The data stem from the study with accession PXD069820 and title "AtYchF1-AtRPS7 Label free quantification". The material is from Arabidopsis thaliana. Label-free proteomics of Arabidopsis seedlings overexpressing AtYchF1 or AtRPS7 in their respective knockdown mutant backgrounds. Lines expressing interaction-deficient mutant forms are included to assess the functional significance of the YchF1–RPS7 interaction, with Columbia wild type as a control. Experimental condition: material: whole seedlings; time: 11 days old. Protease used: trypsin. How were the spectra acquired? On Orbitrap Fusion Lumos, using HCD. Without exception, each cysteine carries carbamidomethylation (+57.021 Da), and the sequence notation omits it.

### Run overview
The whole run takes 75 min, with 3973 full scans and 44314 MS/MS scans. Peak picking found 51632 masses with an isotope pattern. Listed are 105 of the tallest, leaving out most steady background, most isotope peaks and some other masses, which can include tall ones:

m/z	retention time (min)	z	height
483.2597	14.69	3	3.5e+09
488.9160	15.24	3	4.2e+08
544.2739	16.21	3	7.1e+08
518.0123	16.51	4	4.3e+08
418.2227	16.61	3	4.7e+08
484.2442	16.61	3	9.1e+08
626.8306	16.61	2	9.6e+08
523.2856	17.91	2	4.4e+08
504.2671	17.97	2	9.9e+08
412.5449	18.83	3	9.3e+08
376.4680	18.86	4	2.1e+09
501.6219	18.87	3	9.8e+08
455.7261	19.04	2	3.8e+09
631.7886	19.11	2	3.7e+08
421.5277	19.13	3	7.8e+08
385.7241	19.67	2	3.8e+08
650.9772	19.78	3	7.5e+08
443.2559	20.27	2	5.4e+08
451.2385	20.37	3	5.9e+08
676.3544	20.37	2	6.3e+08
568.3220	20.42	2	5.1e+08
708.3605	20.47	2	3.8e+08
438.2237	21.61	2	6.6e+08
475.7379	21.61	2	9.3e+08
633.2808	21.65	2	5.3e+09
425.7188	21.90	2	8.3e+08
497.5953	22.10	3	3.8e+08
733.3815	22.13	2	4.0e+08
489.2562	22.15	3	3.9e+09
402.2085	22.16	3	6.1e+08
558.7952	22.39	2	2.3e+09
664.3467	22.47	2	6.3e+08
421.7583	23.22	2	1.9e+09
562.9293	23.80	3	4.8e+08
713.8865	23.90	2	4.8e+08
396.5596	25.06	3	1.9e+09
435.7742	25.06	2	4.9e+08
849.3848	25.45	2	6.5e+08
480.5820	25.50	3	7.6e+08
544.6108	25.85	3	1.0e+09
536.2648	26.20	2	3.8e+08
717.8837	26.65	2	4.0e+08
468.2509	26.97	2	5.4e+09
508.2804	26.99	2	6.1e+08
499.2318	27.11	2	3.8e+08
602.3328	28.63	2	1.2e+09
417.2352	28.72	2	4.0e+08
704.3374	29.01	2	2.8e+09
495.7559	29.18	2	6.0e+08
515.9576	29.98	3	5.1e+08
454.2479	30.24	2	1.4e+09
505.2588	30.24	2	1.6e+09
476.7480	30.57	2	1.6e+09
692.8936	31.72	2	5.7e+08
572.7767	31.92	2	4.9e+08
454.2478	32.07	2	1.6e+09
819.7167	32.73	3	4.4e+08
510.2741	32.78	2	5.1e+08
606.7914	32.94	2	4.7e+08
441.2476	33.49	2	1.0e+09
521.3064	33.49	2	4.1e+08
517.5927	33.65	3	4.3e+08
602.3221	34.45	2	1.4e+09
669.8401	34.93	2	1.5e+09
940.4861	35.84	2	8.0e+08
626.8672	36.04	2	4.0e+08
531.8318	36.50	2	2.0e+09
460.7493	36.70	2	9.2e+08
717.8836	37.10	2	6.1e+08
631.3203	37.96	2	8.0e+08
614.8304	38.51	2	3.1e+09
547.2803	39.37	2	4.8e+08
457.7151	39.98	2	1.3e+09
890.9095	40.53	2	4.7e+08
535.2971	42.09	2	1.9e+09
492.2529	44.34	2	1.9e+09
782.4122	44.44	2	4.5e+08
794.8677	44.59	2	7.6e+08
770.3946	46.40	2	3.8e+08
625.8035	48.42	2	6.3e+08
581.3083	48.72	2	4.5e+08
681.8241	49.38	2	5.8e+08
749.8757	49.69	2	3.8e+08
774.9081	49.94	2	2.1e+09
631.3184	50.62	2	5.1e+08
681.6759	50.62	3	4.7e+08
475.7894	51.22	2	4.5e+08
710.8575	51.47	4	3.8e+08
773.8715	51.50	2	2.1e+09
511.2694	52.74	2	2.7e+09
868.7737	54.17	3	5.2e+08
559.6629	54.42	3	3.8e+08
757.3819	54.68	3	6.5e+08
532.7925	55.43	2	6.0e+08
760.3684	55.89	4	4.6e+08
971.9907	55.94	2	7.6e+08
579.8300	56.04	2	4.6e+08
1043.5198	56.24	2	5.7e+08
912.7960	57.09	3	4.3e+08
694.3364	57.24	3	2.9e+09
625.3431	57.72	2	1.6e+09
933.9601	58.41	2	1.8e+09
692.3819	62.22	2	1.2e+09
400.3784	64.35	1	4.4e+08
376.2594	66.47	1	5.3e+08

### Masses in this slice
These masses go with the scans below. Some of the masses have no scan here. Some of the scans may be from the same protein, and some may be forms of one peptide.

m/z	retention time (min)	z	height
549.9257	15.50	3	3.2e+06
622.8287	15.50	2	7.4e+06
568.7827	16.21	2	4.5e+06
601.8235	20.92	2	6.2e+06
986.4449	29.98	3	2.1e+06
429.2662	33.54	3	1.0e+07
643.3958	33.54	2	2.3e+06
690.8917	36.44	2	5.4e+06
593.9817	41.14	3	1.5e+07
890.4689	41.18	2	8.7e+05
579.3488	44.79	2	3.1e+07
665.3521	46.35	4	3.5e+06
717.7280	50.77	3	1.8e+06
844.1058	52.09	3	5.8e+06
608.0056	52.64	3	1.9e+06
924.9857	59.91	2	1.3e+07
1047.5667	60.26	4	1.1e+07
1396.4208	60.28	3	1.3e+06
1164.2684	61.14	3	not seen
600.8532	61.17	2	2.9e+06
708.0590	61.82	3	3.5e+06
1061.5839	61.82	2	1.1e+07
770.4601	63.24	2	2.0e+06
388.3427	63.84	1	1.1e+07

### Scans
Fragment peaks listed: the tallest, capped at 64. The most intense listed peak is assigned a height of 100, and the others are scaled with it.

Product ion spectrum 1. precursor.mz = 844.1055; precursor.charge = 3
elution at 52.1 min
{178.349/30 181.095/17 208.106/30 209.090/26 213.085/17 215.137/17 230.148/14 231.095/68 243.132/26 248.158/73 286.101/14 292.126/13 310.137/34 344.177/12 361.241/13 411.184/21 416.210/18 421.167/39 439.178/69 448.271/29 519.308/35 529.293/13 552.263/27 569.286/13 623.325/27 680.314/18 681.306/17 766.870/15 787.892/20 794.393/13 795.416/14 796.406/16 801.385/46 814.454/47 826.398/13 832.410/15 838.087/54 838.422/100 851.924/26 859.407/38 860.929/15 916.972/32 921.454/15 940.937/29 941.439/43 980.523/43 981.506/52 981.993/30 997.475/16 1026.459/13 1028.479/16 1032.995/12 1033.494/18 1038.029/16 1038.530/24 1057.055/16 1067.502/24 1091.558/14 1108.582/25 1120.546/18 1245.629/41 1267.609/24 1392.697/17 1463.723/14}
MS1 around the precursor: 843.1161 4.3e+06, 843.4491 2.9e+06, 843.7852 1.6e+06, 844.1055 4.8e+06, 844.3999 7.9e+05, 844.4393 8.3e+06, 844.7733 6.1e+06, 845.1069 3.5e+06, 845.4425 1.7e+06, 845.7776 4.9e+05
Proposed sequence: QPTELELQQAFHQGQYIASITK, probability 0.99
Protein: NAD(P)H dehydrogenase (quinone) FQR1 (FQR1, Q9LSQ5)
Explained peaks: 208.106 is b2-H2O, 209.090 is b2-NH3, 213.085 is internal-TE-H2O, 215.137 is internal-IT, 230.148 is y2-H2O, 231.095 is internal-TE, 243.132 is internal-EL, 248.158 is y2, 292.126 is internal-QY, 310.137 is b3-NH3, 344.177 is internal-TEL, 361.241 is y3, 439.178 is b4-NH3, 448.271 is y4, 519.308 is y5, 552.263 is b5-NH3, 569.286 is b5, 623.325 is y11++, 680.314 is b6-H2O, 681.306 is b6-NH3, 766.870 is b13-H2O++, 787.892 is y14-NH3++, 794.393 is b7-NH3, 796.406 is y14++, 838.087 is prec-H2O+++, 838.422 is prec-NH3+++, 851.924 is y15-NH3++, 859.407 is b15-H2O++, 916.972 is y16++, 921.454 is b8-H2O, 940.937 is b16-H2O++, 941.439 is b16-NH3++, 980.523 is y9, 981.506 is y17++, 997.475 is b17-H2O++, 1032.995 is b18-H2O++, 1033.494 is b18-NH3++, 1038.029 is y18++, 1038.530 is y18++ 13C, 1091.558 is y10-NH3, 1108.582 is y10, 1120.546 is b10-H2O, 1267.609 is b11-H2O, 1392.697 is y12

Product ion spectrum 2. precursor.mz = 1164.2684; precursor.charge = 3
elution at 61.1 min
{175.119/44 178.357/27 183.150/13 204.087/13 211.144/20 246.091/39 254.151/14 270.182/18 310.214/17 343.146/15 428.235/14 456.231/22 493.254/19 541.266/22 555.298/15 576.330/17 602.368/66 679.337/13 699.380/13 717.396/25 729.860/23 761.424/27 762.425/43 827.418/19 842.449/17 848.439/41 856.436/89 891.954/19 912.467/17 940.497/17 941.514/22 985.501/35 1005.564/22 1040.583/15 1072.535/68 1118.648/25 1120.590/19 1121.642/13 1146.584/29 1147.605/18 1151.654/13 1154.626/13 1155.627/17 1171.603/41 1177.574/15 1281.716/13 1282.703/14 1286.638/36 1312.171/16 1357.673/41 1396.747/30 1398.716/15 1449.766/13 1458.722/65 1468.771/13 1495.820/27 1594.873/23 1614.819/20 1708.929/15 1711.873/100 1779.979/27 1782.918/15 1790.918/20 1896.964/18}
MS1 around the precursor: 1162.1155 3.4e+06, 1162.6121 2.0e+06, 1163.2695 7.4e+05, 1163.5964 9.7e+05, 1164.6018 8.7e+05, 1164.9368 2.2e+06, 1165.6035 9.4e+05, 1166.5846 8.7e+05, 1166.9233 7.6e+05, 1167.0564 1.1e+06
Proposed sequence: MNPLVSLLHLYDVVNAPGVTADVSHMDTGAVVR, probability 0.99
Protein: Malate dehydrogenase 2, peroxisomal (PMDH2, Q9ZP05)
Explained peaks: 175.119 is y1, 183.150 is internal-PL-CO, 211.144 is internal-PL, 246.091 is b2, 254.151 is internal-PGV, 270.182 is internal-AVV, 310.214 is internal-PLV, 343.146 is b3, 428.235 is a4, 456.231 is b4, 493.254 is y9++, 541.266 is internal-PGVTAD, 555.298 is b5, 602.368 is y6, 679.337 is y13++, 699.380 is y7-H2O, 717.396 is y7, 729.860 is y14++, 848.439 is y8, 856.436 is y17++, 891.954 is y18++, 985.501 is y9, 1005.564 is b9, 1072.535 is y10, 1118.648 is b10, 1171.603 is y11, 1281.716 is b11, 1286.638 is y12, 1312.171 is y25++, 1357.673 is y13, 1396.747 is b12, 1458.722 is y14, 1468.771 is y28++, 1495.820 is b13, 1594.873 is b14, 1614.819 is y16, 1708.929 is b15, 1711.873 is y17, 1779.979 is b16, 1782.918 is y18, 1896.964 is y19

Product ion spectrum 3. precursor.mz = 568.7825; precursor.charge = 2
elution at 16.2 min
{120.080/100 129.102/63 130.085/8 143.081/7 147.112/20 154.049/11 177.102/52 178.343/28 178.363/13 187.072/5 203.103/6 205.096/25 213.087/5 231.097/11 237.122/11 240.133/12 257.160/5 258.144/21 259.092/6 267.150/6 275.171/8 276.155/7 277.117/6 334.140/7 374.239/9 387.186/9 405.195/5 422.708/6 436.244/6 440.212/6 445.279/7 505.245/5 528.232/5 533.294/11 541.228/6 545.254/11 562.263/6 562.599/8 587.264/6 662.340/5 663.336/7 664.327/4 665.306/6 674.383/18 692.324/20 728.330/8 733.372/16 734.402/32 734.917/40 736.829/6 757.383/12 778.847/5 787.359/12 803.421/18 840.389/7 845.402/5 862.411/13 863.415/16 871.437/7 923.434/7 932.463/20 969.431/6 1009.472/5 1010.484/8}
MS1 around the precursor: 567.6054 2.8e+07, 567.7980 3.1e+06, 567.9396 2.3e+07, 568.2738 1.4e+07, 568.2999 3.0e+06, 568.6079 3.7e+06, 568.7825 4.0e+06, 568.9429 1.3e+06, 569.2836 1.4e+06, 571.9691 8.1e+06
Proposed sequence: GFEETQAVQK, probability 0.99
Protein: Synaptotagmin-1 (SYT1, Q9SKR2)
Explained peaks: 120.080 is imm. F, 129.102 is y1-H2O, 130.085 is y1-NH3, 147.112 is y1, 177.102 is a2, 205.096 is b2, 257.160 is y2-H2O, 258.144 is y2-NH3, 275.171 is y2, 334.140 is b3, 374.239 is y3, 445.279 is y4, 674.383 is y6, 803.421 is y7, 932.463 is y8
Probably mixed in: KTEGEFFEAEKEEK (3+), giving 276.155 is y2, 405.195 is y3, 533.294 is y4, 545.254 is b5, 692.324 is b6, 733.372 is y6, 862.411 is y7

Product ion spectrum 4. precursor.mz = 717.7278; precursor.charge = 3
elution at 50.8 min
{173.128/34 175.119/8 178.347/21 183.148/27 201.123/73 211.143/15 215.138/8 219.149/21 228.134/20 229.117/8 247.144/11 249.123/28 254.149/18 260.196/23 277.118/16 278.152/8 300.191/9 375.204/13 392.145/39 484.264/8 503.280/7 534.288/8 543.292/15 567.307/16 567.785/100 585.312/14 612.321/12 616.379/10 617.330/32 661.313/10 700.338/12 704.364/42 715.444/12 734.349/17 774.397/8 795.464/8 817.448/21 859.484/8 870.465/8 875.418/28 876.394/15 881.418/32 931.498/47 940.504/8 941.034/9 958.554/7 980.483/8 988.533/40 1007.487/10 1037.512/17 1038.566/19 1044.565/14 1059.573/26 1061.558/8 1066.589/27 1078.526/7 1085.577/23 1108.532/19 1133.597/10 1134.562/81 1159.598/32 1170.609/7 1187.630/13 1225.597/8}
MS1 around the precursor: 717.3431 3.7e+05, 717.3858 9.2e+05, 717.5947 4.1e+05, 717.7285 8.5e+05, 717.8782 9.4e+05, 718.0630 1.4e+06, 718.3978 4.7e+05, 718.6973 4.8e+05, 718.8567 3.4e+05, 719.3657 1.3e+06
Proposed sequence: GDVTEIRVPVPLTLEQQEK, probability 0.90
Protein: hypothetical protein (AT9943_LOCUS21298, A0A7G2FI87)
Explained peaks: 484.264 is b9++, 534.288 is y9-H2O++, 543.292 is y9++, 661.313 is y5, 774.397 is y6, 870.465 is b8, 988.533 is y8, 1038.566 is y18-H2O++, 1066.589 is b10, 1085.577 is y9
Probably mixed in: FEDLNLSPELMK (2+), giving 277.118 is b2, 278.152 is y2, 392.145 is b3, 617.330 is y5, 704.364 is y6, 817.448 is y7, 1044.565 is y9, 1159.598 is y10

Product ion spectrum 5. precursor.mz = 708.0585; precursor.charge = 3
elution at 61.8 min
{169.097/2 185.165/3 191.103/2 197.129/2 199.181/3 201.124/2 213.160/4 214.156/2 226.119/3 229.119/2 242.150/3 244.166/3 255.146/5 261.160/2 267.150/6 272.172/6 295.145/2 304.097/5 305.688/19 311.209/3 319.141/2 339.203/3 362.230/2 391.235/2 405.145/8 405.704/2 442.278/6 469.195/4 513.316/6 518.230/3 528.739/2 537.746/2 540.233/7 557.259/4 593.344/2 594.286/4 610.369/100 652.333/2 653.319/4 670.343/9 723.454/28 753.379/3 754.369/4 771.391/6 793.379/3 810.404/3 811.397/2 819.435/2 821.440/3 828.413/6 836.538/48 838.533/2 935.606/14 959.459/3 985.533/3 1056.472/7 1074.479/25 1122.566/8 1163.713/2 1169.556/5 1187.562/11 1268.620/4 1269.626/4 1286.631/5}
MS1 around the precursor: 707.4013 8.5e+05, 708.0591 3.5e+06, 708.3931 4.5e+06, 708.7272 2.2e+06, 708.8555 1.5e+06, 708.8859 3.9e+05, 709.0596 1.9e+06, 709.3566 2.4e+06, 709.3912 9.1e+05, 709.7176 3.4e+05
Proposed sequence: QLEDALTGMDLVIIPAGIPR, probability 0.99
Protein: Malate dehydrogenase 2, peroxisomal (PMDH2, Q9ZP05)
Explained peaks: 169.097 is internal-PA, 185.165 is internal-LV-CO, 201.124 is internal-DL-CO, 213.160 is internal-LV, 214.156 is a2, 226.119 is internal-PAG, 229.119 is internal-DL, 242.150 is b2, 255.146 is y2-NH3, 272.172 is y2, 304.097 is internal-GMD, 305.688 is y6++, 339.203 is internal-IPAG, 362.230 is y7++, 405.145 is internal-TGMD, 442.278 is y4, 469.195 is b4-NH3, 513.316 is y5, 540.233 is b5-NH3, 557.259 is b5, 593.344 is y6-NH3, 610.369 is y6, 652.333 is b6-H2O, 653.319 is b6-NH3, 670.343 is b6, 723.454 is y7, 753.379 is b7-H2O, 754.369 is b7-NH3, 771.391 is b7, 810.404 is b8-H2O, 828.413 is b8, 836.538 is y8, 935.606 is y9, 959.459 is b9, 1056.472 is b10-H2O, 1074.479 is b10, 1163.713 is y11, 1169.556 is b11-H2O, 1187.562 is b11, 1268.620 is b12-H2O, 1269.626 is b12-H2O 13C, 1286.631 is b12

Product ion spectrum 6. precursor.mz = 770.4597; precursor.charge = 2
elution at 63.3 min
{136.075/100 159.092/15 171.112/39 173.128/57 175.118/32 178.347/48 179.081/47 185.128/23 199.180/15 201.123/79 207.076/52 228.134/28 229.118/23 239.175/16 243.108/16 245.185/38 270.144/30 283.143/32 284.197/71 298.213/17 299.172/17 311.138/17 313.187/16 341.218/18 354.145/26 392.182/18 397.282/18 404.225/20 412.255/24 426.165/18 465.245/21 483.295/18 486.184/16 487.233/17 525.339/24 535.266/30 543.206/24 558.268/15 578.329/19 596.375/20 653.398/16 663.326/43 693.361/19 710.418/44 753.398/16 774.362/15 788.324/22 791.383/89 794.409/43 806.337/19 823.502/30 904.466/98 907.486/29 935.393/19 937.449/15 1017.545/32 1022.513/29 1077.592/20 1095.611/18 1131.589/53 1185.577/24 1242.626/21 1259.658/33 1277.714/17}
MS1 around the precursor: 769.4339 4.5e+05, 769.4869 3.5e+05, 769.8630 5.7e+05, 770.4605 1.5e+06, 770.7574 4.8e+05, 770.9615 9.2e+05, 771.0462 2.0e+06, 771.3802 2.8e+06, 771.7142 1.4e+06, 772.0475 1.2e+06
Proposed sequence: VAILGAAGGIGQSLSLL, probability 0.99
Protein: Malate dehydrogenase 2, peroxisomal (PMDH2, Q9ZP05)
Explained peaks: 171.112 is b2, 245.185 is y2, 284.197 is b3, 397.282 is b4, 525.339 is b6, 596.375 is b7, 653.398 is b8, 710.418 is b9, 823.502 is b10, 1095.611 is b13, 1277.714 is b15-H2O

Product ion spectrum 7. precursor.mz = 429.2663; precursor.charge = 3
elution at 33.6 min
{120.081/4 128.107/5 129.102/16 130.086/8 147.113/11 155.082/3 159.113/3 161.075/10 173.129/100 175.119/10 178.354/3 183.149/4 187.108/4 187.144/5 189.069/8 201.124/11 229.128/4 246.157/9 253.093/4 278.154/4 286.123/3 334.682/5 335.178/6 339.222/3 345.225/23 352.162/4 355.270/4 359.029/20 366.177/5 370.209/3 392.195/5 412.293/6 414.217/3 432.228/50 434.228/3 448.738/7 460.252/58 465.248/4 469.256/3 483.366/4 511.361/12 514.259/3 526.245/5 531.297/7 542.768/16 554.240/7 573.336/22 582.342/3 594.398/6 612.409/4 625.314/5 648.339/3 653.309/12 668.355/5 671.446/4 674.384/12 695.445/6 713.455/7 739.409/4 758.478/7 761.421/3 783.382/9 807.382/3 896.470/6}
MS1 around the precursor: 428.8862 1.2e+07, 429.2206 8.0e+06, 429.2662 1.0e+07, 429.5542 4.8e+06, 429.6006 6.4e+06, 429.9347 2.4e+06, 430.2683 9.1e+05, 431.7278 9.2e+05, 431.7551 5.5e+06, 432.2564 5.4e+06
Proposed sequence: KLLGVTTLDVAR, probability 0.99
Protein: Malate dehydrogenase 2, peroxisomal (PMDH2, Q9ZP05)
Explained peaks: 175.119 is y1, 229.128 is y2-NH3, 246.157 is y2, 345.225 is y3, 355.270 is b3, 412.293 is b4, 460.252 is y4, 483.366 is a5, 511.361 is b5, 573.336 is y5, 594.398 is b6-H2O, 612.409 is b6, 674.384 is y6, 695.445 is b7-H2O, 713.455 is b7
Probably mixed in: SIGMIDHVPGMK (3+), giving 147.113 is y1, 201.124 is b2, 278.154 is y2, 335.178 is y3, 432.228 is y4, 531.297 is y5, 668.355 is y6, 783.382 is y7, 896.470 is y8

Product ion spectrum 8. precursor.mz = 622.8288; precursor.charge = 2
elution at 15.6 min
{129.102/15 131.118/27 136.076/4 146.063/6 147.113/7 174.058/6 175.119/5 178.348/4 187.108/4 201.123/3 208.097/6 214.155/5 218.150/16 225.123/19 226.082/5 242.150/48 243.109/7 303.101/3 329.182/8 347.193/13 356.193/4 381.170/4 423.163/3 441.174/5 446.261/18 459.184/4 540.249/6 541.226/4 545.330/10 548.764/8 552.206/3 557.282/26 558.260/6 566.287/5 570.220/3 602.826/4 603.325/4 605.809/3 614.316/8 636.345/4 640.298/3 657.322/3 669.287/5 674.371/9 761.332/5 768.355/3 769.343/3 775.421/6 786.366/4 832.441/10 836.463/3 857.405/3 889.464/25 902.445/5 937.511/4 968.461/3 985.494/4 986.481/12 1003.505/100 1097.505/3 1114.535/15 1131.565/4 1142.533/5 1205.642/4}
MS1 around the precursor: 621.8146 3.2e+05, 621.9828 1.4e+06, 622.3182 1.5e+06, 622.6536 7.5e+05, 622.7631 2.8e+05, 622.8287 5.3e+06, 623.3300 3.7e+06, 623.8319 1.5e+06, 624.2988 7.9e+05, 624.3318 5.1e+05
Proposed sequence: IQNGGTEVVEAK, probability 0.99
Protein: Malate dehydrogenase 2, peroxisomal (PMDH2, Q9ZP05) (or a close relative)
Explained peaks: 129.102 is y1-H2O, 147.113 is y1, 201.123 is y2-NH3, 214.155 is a2, 218.150 is y2, 225.123 is b2-NH3, 242.150 is b2, 243.109 is internal-QN, 329.182 is y3-H2O, 347.193 is y3, 356.193 is b3, 446.261 is y4, 545.330 is y5, 557.282 is y11-H2O++, 566.287 is y11++, 614.316 is prec-NH3++, 674.371 is y6, 775.421 is y7, 832.441 is y8, 889.464 is y9, 985.494 is y10-H2O, 986.481 is y10-NH3, 1003.505 is y10, 1114.535 is y11-NH3, 1131.565 is y11

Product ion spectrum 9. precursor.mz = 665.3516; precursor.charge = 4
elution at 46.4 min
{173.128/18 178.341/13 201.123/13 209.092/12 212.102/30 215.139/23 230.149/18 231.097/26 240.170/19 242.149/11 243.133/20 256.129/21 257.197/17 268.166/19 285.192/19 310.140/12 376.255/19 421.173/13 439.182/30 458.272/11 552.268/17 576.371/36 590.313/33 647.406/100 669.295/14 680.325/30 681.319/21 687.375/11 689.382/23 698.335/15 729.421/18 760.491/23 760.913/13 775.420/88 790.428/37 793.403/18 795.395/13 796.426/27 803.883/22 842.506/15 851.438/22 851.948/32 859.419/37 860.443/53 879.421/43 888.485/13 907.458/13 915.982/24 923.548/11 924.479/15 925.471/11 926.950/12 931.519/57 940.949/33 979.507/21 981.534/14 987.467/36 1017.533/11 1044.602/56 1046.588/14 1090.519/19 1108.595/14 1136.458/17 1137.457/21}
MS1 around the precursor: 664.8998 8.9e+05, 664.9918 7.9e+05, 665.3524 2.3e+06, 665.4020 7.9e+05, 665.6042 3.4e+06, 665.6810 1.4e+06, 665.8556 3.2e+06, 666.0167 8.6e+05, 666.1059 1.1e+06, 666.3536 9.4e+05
Proposed sequence: QPTELELQQAFHQGQYIASITKK, probability 0.90
Protein: NAD(P)H dehydrogenase (quinone) FQR1 (FQR1, Q9LSQ5)
Explained peaks: 209.092 is b2-NH3, 257.197 is y2-H2O, 310.140 is b3-NH3, 376.255 is y3, 439.182 is b4-NH3, 552.268 is b5-NH3, 576.371 is y5, 647.406 is y6, 680.325 is b6-H2O, 687.375 is y12++, 698.335 is b6, 760.491 is y7, 760.913 is y13++, 793.403 is b7-H2O, 795.395 is b14-H2O++, 796.426 is y14++, 851.948 is y15-NH3++, 859.419 is b15-H2O++, 915.982 is y16-NH3++, 923.548 is y8, 924.479 is y16++, 940.949 is b16-H2O++

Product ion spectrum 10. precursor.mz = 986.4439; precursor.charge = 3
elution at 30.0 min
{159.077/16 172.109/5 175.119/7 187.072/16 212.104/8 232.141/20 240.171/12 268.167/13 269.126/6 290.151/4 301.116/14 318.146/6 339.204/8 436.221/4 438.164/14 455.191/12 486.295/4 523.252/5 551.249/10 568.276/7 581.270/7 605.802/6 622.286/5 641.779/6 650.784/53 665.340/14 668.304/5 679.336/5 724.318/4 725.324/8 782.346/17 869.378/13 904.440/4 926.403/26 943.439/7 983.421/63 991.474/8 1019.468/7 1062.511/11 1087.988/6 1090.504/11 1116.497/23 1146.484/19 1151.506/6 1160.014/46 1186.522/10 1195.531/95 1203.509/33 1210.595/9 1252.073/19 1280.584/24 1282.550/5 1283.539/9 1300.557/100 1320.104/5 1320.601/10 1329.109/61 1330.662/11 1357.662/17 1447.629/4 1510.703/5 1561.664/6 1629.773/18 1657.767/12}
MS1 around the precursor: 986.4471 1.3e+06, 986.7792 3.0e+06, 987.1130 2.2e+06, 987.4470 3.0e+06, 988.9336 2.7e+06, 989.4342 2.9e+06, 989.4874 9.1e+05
Proposed sequence: DANPGIASGGGR[+14.0157]GSGGAGGFPGYGGSGGSGYEGR, probability 0.75
Protein: Putative RNA-binding protein (RBGD2, O22791), if the peptide is right
Explained peaks: 159.077 is a2, 175.119 is y1, 187.072 is b2, 212.104 is internal-NP, 232.141 is y2, 268.167 is internal-PGI, 269.126 is internal-NPG, 301.116 is b3, 318.146 is internal-PGY, 339.204 is internal-PGIA, 438.164 is b5-NH3, 455.191 is b5, 551.249 is b6-NH3, 568.276 is b6, 581.270 is y5, 622.286 is b7-NH3, 641.779 is y14-H2O++, 650.784 is y14++, 668.304 is y6, 724.318 is y15++, 725.324 is y7, 782.346 is y8, 869.378 is y9, 926.403 is y10, 983.421 is y11, 1087.988 is y25++, 1116.497 is y26++, 1146.484 is y12, 1151.506 is y27-NH3++, 1160.014 is y27++, 1186.522 is y28-H2O++, 1195.531 is y28++, 1203.509 is y13, 1252.073 is y29++, 1280.584 is y30++, 1282.550 is y14-H2O, 1283.539 is y14-NH3, 1300.557 is y14, 1320.104 is y31-H2O++, 1320.601 is y31-NH3++, 1329.109 is y31++, 1447.629 is y15, 1510.703 is b19, 1561.664 is y17, 1629.773 is a20, 1657.767 is b20

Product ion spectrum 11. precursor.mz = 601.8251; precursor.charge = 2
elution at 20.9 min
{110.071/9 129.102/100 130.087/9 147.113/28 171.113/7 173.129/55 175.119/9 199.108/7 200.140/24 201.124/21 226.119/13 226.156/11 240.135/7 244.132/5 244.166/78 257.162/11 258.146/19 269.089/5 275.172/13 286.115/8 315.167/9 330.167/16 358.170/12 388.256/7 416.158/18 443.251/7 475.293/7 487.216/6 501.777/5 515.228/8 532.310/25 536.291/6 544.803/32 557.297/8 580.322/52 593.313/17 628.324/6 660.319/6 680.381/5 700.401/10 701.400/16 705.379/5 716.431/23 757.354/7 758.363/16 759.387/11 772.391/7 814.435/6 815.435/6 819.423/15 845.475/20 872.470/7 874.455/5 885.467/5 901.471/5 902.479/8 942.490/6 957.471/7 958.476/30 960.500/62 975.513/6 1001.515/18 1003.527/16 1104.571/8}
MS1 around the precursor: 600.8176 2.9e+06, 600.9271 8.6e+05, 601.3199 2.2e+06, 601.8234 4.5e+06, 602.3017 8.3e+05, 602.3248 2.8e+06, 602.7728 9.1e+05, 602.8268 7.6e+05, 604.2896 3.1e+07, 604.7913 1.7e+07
Proposed sequence: [+43.0058]-AKDELAGSIQK, probability 0.85
Protein: Malate dehydrogenase 2, peroxisomal (PMDH2, Q9ZP05)
Explained peaks: 129.102 is y1-H2O, 130.087 is y1-NH3, 147.113 is y1, 226.119 is b2-NH3, 257.162 is y2-H2O, 258.146 is y2-NH3, 275.172 is y2, 358.170 is b3, 388.256 is y3, 475.293 is y4, 487.216 is b4, 532.310 is y5, 536.291 is y10-NH3++, 544.803 is y10++, 593.313 is prec-NH3++, 716.431 is y7, 845.475 is y8, 942.490 is y9-H2O, 960.500 is y9

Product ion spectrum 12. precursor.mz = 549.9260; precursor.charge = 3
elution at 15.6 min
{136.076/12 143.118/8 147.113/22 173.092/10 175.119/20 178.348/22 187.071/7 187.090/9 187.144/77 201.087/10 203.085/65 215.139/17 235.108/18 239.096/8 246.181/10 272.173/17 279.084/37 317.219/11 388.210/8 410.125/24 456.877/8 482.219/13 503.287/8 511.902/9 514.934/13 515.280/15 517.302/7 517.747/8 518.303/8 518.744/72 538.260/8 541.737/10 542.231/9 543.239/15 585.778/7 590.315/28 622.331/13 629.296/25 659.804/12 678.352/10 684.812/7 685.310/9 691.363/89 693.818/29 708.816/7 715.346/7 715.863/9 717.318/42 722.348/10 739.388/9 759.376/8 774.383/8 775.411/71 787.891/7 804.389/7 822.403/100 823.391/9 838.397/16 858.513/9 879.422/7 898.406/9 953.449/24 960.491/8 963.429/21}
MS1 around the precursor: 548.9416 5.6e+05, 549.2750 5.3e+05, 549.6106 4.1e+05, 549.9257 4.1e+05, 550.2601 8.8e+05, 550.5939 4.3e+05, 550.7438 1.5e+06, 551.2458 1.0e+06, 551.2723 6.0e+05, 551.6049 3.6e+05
Proposed sequence: TLDGGEDGQPPDKYR, probability 0.99
Protein: Synaptotagmin-1 (SYT1, Q9SKR2)
Explained peaks: 136.076 is imm. Y, 175.119 is y1, 187.144 is a2, 215.139 is b2, 388.210 is y6++, 538.260 is y9++, 659.804 is y12++, 678.352 is y5, 717.318 is y13++, 775.411 is y6, 960.491 is y8
Probably mixed in: M[+15.9949]MMTSGEAVK (2+), giving 147.113 is y1, 246.181 is y2, 279.084 is b2, 317.219 is y3, 410.125 is b3, 503.287 is y5, 590.315 is y6, 691.363 is y7, 822.403 is y8, 953.449 is y9

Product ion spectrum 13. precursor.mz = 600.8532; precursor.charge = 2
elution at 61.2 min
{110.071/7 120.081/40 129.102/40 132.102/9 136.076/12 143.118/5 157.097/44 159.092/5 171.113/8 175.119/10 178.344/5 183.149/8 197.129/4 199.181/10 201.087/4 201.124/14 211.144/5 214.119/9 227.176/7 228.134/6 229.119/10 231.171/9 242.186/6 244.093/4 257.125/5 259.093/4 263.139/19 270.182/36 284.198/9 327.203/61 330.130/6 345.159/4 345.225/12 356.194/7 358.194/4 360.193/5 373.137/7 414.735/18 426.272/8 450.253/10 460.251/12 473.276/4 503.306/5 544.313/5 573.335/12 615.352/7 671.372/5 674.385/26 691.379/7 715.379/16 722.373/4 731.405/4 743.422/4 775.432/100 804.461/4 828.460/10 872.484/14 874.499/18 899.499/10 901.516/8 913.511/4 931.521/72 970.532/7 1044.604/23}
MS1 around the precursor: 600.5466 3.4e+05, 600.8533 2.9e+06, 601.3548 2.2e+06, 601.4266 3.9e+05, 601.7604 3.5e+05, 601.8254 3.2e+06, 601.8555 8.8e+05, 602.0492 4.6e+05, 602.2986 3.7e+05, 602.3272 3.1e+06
Compared with scan 7, the neutral mass is about 85.09 Da lighter. The peaks in common include that scan's y1, y3, y4, y5 and y6. Shifted by that mass: that scan's b3 to 270.182 (b2 here), b4 to 327.203 (b3 here), b5 to 426.272 (b4 here).
Proposed sequence: [+43.0058]-LLGVTTLDVAR, probability 0.85
Protein: Malate dehydrogenase 2, peroxisomal (PMDH2, Q9ZP05)
Explained peaks: 129.102 is a1, 143.118 is internal-LG-CO, 157.097 is b1, 171.113 is internal-LG, 175.119 is y1, 201.124 is internal-VT, 229.119 is internal-LD, 242.186 is a2, 270.182 is b2, 327.203 is b3, 345.225 is y3, 426.272 is b4, 460.251 is y4, 573.335 is y5, 674.385 is y6, 775.432 is y7, 874.499 is y8, 913.511 is y9-H2O, 931.521 is y9, 1044.604 is y10

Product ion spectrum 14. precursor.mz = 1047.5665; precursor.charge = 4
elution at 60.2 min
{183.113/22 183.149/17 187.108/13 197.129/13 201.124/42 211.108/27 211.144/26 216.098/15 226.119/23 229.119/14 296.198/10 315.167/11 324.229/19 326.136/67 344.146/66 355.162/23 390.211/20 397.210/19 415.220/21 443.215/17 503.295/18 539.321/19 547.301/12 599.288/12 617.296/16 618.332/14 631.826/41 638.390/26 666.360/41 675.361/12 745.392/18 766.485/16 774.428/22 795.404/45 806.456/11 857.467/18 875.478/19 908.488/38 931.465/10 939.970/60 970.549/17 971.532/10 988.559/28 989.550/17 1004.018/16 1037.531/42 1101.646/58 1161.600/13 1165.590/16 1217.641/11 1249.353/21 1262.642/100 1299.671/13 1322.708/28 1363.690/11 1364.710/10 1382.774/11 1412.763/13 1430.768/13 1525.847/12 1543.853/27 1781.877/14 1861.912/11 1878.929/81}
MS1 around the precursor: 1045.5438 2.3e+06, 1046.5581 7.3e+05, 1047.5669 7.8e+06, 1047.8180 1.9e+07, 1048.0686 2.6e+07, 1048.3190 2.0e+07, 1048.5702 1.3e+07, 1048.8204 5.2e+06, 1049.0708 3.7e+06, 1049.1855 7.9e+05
Proposed sequence: EVDVPVVGGHAGVTILPLLSQVKPPSSFTPQEIEYLTNR, probability 0.99
Protein: Malate dehydrogenase 2, peroxisomal (PMDH2, Q9ZP05)
Explained peaks: 183.149 is internal-LP-CO, 197.129 is internal-VP, 201.124 is a2, 211.108 is b2-H2O, 211.144 is internal-LP, 216.098 is internal-SQ, 226.119 is internal-PQ, 229.119 is b2, 296.198 is internal-VPV, 315.167 is internal-SQV, 324.229 is internal-ILP, 326.136 is b3-H2O, 344.146 is b3, 355.162 is internal-PQE, 390.211 is y3, 415.220 is a4, 443.215 is b4, 503.295 is y4, 539.321 is internal-PLLSQ, 547.301 is internal-PVVGGH, 617.296 is internal-PPSSFT, 631.826 is y10++, 638.390 is internal-PLLSQV, 666.360 is y5, 745.392 is y19+++, 795.404 is y6, 908.488 is y7, 939.970 is y16++, 1004.018 is y17++, 1037.531 is y8, 1165.590 is y9, 1217.641 is y21++, 1262.642 is y10, 1299.671 is b14-H2O, 1322.708 is y23++, 1363.690 is y11, 1430.768 is b15, 1525.847 is b16-H2O, 1543.853 is b16, 1781.877 is y15, 1861.912 is y16-NH3, 1878.929 is y16

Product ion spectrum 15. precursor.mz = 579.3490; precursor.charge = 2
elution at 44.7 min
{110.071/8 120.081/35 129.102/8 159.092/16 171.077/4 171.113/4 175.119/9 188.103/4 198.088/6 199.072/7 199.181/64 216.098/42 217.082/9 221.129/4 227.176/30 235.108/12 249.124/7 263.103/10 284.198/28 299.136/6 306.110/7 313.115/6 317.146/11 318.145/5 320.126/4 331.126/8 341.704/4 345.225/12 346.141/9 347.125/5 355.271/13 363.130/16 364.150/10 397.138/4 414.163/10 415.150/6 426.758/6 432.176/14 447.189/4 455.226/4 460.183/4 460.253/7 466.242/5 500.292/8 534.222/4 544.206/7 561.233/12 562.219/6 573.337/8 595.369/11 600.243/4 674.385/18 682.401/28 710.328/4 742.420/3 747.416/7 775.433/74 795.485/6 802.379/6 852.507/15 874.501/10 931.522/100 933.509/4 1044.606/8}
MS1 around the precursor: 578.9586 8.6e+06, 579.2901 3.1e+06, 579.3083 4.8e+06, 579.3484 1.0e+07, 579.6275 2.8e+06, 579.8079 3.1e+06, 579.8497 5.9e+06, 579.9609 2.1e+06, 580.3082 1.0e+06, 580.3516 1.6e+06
Relative to scan 13, this peptide measures about 43.01 Da lighter. Shared peaks include that scan's y3, y4, y5, y6, y7, y8, y9 and y10. Shifted by that mass: that scan's b2 to 227.176, b3 to 284.198.
Proposed sequence: LLGVTTLDVAR, probability 0.99
Protein: Malate dehydrogenase 2, peroxisomal (PMDH2, Q9ZP05)
Explained peaks: 171.113 is internal-LG, 175.119 is y1, 199.181 is a2, 227.176 is b2, 284.198 is b3, 345.225 is y3, 460.253 is y4, 573.337 is y5, 674.385 is y6, 775.433 is y7, 874.501 is y8, 931.522 is y9, 1044.606 is y10

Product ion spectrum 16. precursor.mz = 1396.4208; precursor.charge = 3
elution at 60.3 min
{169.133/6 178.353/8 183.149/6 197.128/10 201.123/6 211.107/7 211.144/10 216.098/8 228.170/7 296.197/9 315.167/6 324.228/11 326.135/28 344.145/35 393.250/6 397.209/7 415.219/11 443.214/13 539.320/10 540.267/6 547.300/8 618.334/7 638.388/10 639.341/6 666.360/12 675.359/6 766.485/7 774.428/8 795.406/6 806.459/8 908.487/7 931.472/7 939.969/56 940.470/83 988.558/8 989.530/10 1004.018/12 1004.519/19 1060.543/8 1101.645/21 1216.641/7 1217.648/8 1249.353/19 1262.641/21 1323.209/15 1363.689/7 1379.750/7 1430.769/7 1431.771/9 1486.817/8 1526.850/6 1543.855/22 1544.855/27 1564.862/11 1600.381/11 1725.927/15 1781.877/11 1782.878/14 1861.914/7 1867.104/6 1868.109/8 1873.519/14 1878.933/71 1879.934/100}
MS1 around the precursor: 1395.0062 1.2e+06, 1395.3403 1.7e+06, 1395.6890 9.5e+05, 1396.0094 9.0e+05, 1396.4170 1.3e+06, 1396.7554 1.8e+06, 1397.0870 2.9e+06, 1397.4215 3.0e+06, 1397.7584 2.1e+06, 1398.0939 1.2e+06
The same neutral mass as scan 14, at another charge and at about the same time. Shared peaks include scan 14's y7, y10, y11, y15, y16, y16++, y17++ and y21++.
Proposed sequence: EVDVPVVGGHAGVTILPLLSQVKPPSSFTPQEIEYLTNR, probability 0.90
Protein: Malate dehydrogenase 2, peroxisomal (PMDH2, Q9ZP05)
Explained peaks: 201.123 is a2, 211.107 is b2-H2O, 296.197 is internal-VPV, 315.167 is internal-SQV, 324.228 is internal-ILP, 326.135 is b3-H2O, 344.145 is b3, 415.219 is a4, 443.214 is b4, 539.320 is internal-PLLSQ, 540.267 is b5, 547.300 is internal-PVVGGH, 638.388 is internal-PLLSQV, 639.341 is b6, 666.360 is y5, 795.406 is y6, 908.487 is y7, 939.969 is y16++, 940.470 is y16++ 13C, 1004.018 is y17++, 1004.519 is y17++ 13C, 1060.543 is b11, 1216.641 is b13, 1217.648 is y21++, 1262.641 is y10, 1363.689 is y11, 1430.769 is b15, 1431.771 is b15 13C, 1526.850 is y27-H2O++, 1543.855 is b16, 1544.855 is b16 13C, 1781.877 is y15, 1782.878 is y15 13C, 1861.914 is y16-NH3, 1878.933 is y16, 1879.934 is y16 13C

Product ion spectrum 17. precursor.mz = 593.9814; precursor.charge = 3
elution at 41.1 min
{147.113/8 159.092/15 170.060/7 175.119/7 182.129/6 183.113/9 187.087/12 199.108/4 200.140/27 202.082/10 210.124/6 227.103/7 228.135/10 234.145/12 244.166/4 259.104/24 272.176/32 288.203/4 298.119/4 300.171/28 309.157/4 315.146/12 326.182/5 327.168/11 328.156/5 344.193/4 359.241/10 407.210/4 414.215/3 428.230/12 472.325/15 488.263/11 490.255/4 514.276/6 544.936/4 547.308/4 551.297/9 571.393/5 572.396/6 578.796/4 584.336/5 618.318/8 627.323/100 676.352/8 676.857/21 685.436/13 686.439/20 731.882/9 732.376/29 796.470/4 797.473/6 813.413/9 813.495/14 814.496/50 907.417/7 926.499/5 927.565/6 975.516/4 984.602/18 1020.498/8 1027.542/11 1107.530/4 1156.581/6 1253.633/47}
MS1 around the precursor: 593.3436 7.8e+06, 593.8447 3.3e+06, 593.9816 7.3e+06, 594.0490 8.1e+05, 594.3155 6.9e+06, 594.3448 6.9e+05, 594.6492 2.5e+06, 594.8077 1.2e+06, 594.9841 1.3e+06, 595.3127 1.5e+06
Proposed sequence: LWQVPETLHEEALSK, probability 0.99
Protein: NAD(P)H dehydrogenase (quinone) FQR1 (FQR1, Q9LSQ5)
Explained peaks: 147.113 is y1, 159.092 is imm. W, 199.108 is internal-PE-CO, 200.140 is internal-QV-CO, 227.103 is internal-PE, 228.135 is internal-QV, 234.145 is y2, 272.176 is a2, 300.171 is b2, 315.146 is internal-WQ, 407.210 is y7++, 414.215 is internal-WQV, 428.230 is b3, 514.276 is y9++, 547.308 is y5, 578.796 is y10++, 618.318 is y11-H2O++, 627.323 is y11++, 676.352 is y6, 676.857 is y12++, 731.882 is y13-H2O++, 732.376 is y13-NH3++, 813.413 is y7, 926.499 is y8, 1027.542 is y9, 1156.581 is y10, 1253.633 is y11
Probably mixed in: SNGIQNVLALR (2+), giving 175.119 is y1, 202.082 is b2, 259.104 is b3, 288.203 is y2, 359.241 is y3, 472.325 is y4, 571.393 is y5, 685.436 is y6, 813.495 is y7

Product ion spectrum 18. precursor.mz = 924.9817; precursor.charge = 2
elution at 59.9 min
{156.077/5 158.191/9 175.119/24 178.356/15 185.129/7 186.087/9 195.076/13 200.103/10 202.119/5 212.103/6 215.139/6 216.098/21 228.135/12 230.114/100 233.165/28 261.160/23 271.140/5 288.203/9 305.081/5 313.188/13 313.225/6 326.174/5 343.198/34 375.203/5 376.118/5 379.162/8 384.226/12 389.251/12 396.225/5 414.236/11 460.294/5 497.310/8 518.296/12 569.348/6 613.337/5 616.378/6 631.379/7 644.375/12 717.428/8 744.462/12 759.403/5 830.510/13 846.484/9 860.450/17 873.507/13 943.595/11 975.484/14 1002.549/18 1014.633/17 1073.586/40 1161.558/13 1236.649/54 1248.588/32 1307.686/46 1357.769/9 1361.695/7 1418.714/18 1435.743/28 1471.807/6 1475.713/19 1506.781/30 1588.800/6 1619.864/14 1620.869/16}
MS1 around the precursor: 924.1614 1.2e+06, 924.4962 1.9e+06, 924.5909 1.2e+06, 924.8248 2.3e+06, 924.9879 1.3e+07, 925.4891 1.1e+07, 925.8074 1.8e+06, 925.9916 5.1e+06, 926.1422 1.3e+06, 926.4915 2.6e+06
Proposed sequence: LFIGGISWDTDENLLR, probability 0.99
Protein: Putative RNA-binding protein (RBGD2, O22791)
Explained peaks: 175.119 is y1, 228.135 is internal-IGG, 233.165 is a2, 261.160 is b2, 288.203 is y2, 375.203 is internal-FIGG, 644.375 is y5, 759.403 is y6, 860.450 is y7, 975.484 is y8, 1161.558 is y9, 1248.588 is y10, 1475.713 is y13, 1588.800 is y14
Probably mixed in: TQLAQAYAEELIETLR (2+), giving 230.114 is b2, 343.198 is b3, 389.251 is y3, 414.236 is b4, 518.296 is y4, 631.379 is y5, 744.462 is y6, 873.507 is y7, 1002.549 is y8, 1073.586 is y9, 1236.649 is y10, 1307.686 is y11, 1435.743 is y12, 1506.781 is y13, 1619.864 is y14

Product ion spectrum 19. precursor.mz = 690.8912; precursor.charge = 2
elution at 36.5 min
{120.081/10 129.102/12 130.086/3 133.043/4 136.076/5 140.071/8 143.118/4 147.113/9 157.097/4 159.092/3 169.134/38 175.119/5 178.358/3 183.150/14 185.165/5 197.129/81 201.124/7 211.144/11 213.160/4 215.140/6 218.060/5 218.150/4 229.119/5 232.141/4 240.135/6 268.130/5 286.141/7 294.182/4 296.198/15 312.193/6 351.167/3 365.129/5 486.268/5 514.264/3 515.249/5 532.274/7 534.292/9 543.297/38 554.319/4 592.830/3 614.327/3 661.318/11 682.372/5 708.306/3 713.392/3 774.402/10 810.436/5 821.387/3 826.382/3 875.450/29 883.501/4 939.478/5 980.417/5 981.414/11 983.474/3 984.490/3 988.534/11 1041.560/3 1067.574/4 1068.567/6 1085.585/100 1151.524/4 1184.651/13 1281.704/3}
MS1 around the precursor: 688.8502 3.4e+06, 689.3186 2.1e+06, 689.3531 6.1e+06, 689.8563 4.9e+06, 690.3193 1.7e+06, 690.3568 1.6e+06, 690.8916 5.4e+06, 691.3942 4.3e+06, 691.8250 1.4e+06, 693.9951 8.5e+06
Against scan 4, this peptide measures about 770.39 Da lighter. Shared peaks include scan 4's y5, y6, y8, y9 and y9++. Shifted by that mass: that scan's b10 to 296.198 (b3 here).
Proposed sequence: VPVPLTLEQQEK, probability 0.99
Protein: hypothetical protein (AT9943_LOCUS21298, A0A7G2FI87)
Explained peaks: 129.102 is y1-H2O, 130.086 is y1-NH3, 147.113 is y1, 169.134 is a2, 183.150 is internal-PL-CO, 197.129 is b2, 211.144 is internal-PL, 215.140 is internal-LT, 294.182 is internal-PVP, 296.198 is b3, 312.193 is internal-PLT, 514.264 is y4-H2O, 515.249 is y4-NH3, 532.274 is y4, 534.292 is y9-H2O++, 543.297 is y9++, 554.319 is internal-PLTLE, 592.830 is y10++, 661.318 is y5, 682.372 is prec-NH3++, 774.402 is y6, 875.450 is y7, 988.534 is y8, 1067.574 is y9-H2O, 1068.567 is y9-NH3, 1085.585 is y9, 1184.651 is y10, 1281.704 is y11

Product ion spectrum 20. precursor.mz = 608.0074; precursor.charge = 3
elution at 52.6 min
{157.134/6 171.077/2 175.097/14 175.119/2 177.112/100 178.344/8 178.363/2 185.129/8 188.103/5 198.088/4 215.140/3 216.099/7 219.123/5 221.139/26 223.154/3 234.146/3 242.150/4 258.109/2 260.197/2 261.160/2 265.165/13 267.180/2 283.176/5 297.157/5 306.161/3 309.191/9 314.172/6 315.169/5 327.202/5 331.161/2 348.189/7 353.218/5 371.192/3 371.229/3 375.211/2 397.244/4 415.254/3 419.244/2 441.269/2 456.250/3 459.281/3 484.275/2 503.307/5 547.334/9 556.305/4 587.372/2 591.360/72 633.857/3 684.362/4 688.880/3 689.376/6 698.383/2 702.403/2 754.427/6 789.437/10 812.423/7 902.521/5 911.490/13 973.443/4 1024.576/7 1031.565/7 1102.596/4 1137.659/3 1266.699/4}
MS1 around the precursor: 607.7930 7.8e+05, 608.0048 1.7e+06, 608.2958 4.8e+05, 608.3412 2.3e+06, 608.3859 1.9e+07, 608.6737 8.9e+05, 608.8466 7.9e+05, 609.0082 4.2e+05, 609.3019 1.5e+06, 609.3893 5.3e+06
Proposed sequence: unassigned

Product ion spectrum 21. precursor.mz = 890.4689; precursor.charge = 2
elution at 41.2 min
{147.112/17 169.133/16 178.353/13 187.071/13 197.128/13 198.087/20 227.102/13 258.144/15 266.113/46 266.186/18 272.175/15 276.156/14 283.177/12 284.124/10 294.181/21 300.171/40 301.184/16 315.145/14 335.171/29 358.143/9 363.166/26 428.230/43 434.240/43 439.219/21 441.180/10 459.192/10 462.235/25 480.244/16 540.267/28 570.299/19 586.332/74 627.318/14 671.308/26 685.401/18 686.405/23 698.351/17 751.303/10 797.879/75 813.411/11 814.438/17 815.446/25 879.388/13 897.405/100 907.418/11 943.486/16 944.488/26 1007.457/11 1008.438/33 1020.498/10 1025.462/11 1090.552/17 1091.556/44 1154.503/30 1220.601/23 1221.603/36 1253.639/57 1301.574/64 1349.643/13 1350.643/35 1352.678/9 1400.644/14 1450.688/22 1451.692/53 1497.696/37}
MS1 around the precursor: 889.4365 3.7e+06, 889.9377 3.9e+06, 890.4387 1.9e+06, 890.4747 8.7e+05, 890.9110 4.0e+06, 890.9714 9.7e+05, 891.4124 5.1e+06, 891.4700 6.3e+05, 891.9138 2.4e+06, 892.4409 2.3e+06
The same neutral mass as scan 17, in a different charge state and at about the same time. Shared peaks include that scan's b2, b3, y1, y7, y11 and y11++.
Proposed sequence: LWQVPETLHEEALSK, probability 0.90
Protein: NAD(P)H dehydrogenase (quinone) FQR1 (FQR1, Q9LSQ5)
Explained peaks: 147.112 is y1, 272.175 is a2, 300.171 is b2, 428.230 is b3, 627.318 is y11++, 813.411 is y7, 1253.639 is y11
Probably mixed in: EGPPVFEQPEMTYEK (2+), giving 187.071 is b2, 276.156 is y2, 284.124 is b3, 439.219 is y3, 480.244 is b5, 540.267 is y4, 671.308 is y5, 897.405 is y7, 1025.462 is y8, 1154.503 is y9, 1301.574 is y10, 1400.644 is y11, 1497.696 is y12

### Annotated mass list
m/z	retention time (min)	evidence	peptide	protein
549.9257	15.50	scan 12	TLDGGEDGQPPDKYR	SYT1
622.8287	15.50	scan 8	IQNGGTEVVEAK	PMDH2 (or a close relative)
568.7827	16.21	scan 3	GFEETQAVQK	SYT1
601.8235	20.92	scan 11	[+43.0058]-AKDELAGSIQK	PMDH2
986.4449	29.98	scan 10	DANPGIASGGGR[+14.0157]GSGGAGGFPGYGGSGGSGYEGR (uncertain)	RBGD2, if the peptide is right
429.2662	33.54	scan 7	KLLGVTTLDVAR	PMDH2
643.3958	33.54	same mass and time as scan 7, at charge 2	KLLGVTTLDVAR	PMDH2
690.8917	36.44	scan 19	VPVPLTLEQQEK	hypothetical protein (A0A7G2FI87)
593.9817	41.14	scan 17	LWQVPETLHEEALSK	FQR1
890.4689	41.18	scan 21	LWQVPETLHEEALSK	FQR1
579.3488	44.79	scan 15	LLGVTTLDVAR	PMDH2
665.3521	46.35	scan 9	QPTELELQQAFHQGQYIASITKK	FQR1
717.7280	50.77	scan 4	GDVTEIRVPVPLTLEQQEK	hypothetical protein (A0A7G2FI87)
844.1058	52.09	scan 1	QPTELELQQAFHQGQYIASITK	FQR1
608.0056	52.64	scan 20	unknown	-
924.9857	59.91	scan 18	LFIGGISWDTDENLLR	RBGD2
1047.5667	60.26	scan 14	EVDVPVVGGHAGVTILPLLSQVKPPSSFTPQEIEYLTNR	PMDH2
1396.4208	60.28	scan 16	EVDVPVVGGHAGVTILPLLSQVKPPSSFTPQEIEYLTNR	PMDH2
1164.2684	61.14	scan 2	MNPLVSLLHLYDVVNAPGVTADVSHMDTGAVVR	PMDH2
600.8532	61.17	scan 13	[+43.0058]-LLGVTTLDVAR	PMDH2
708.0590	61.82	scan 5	QLEDALTGMDLVIIPAGIPR	PMDH2
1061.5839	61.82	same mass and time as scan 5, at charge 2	QLEDALTGMDLVIIPAGIPR	PMDH2
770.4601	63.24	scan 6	VAILGAAGGIGQSLSLL	PMDH2
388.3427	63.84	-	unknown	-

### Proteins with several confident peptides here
- Scans 1, 9, 17 and 21: 3 peptides of NAD(P)H dehydrogenase (quinone) FQR1 (FQR1, Q9LSQ5). These scans cover residues 37-51 and 176-198 of its 204 residues.
- Scans 2, 5, 6, 7, 8, 11, 13, 14, 15 and 16: 8 peptides of Malate dehydrogenase 2, peroxisomal (PMDH2, Q9ZP05). These scans cover residues 45-61, 64-96, 103-122, 183-194, 209-259 and 337-347 of its 354 residues. 1 of the peptides could also come from a close relative.
- Scans 3 and 12: 2 peptides of Synaptotagmin-1 (SYT1, Q9SKR2). These scans cover residues 367-381 and 401-410 of its 541 residues.
- Scans 4 and 19: 2 peptides of hypothetical protein (AT9943_LOCUS21298, A0A7G2FI87). These scans cover residues 67-85 of its 701 residues.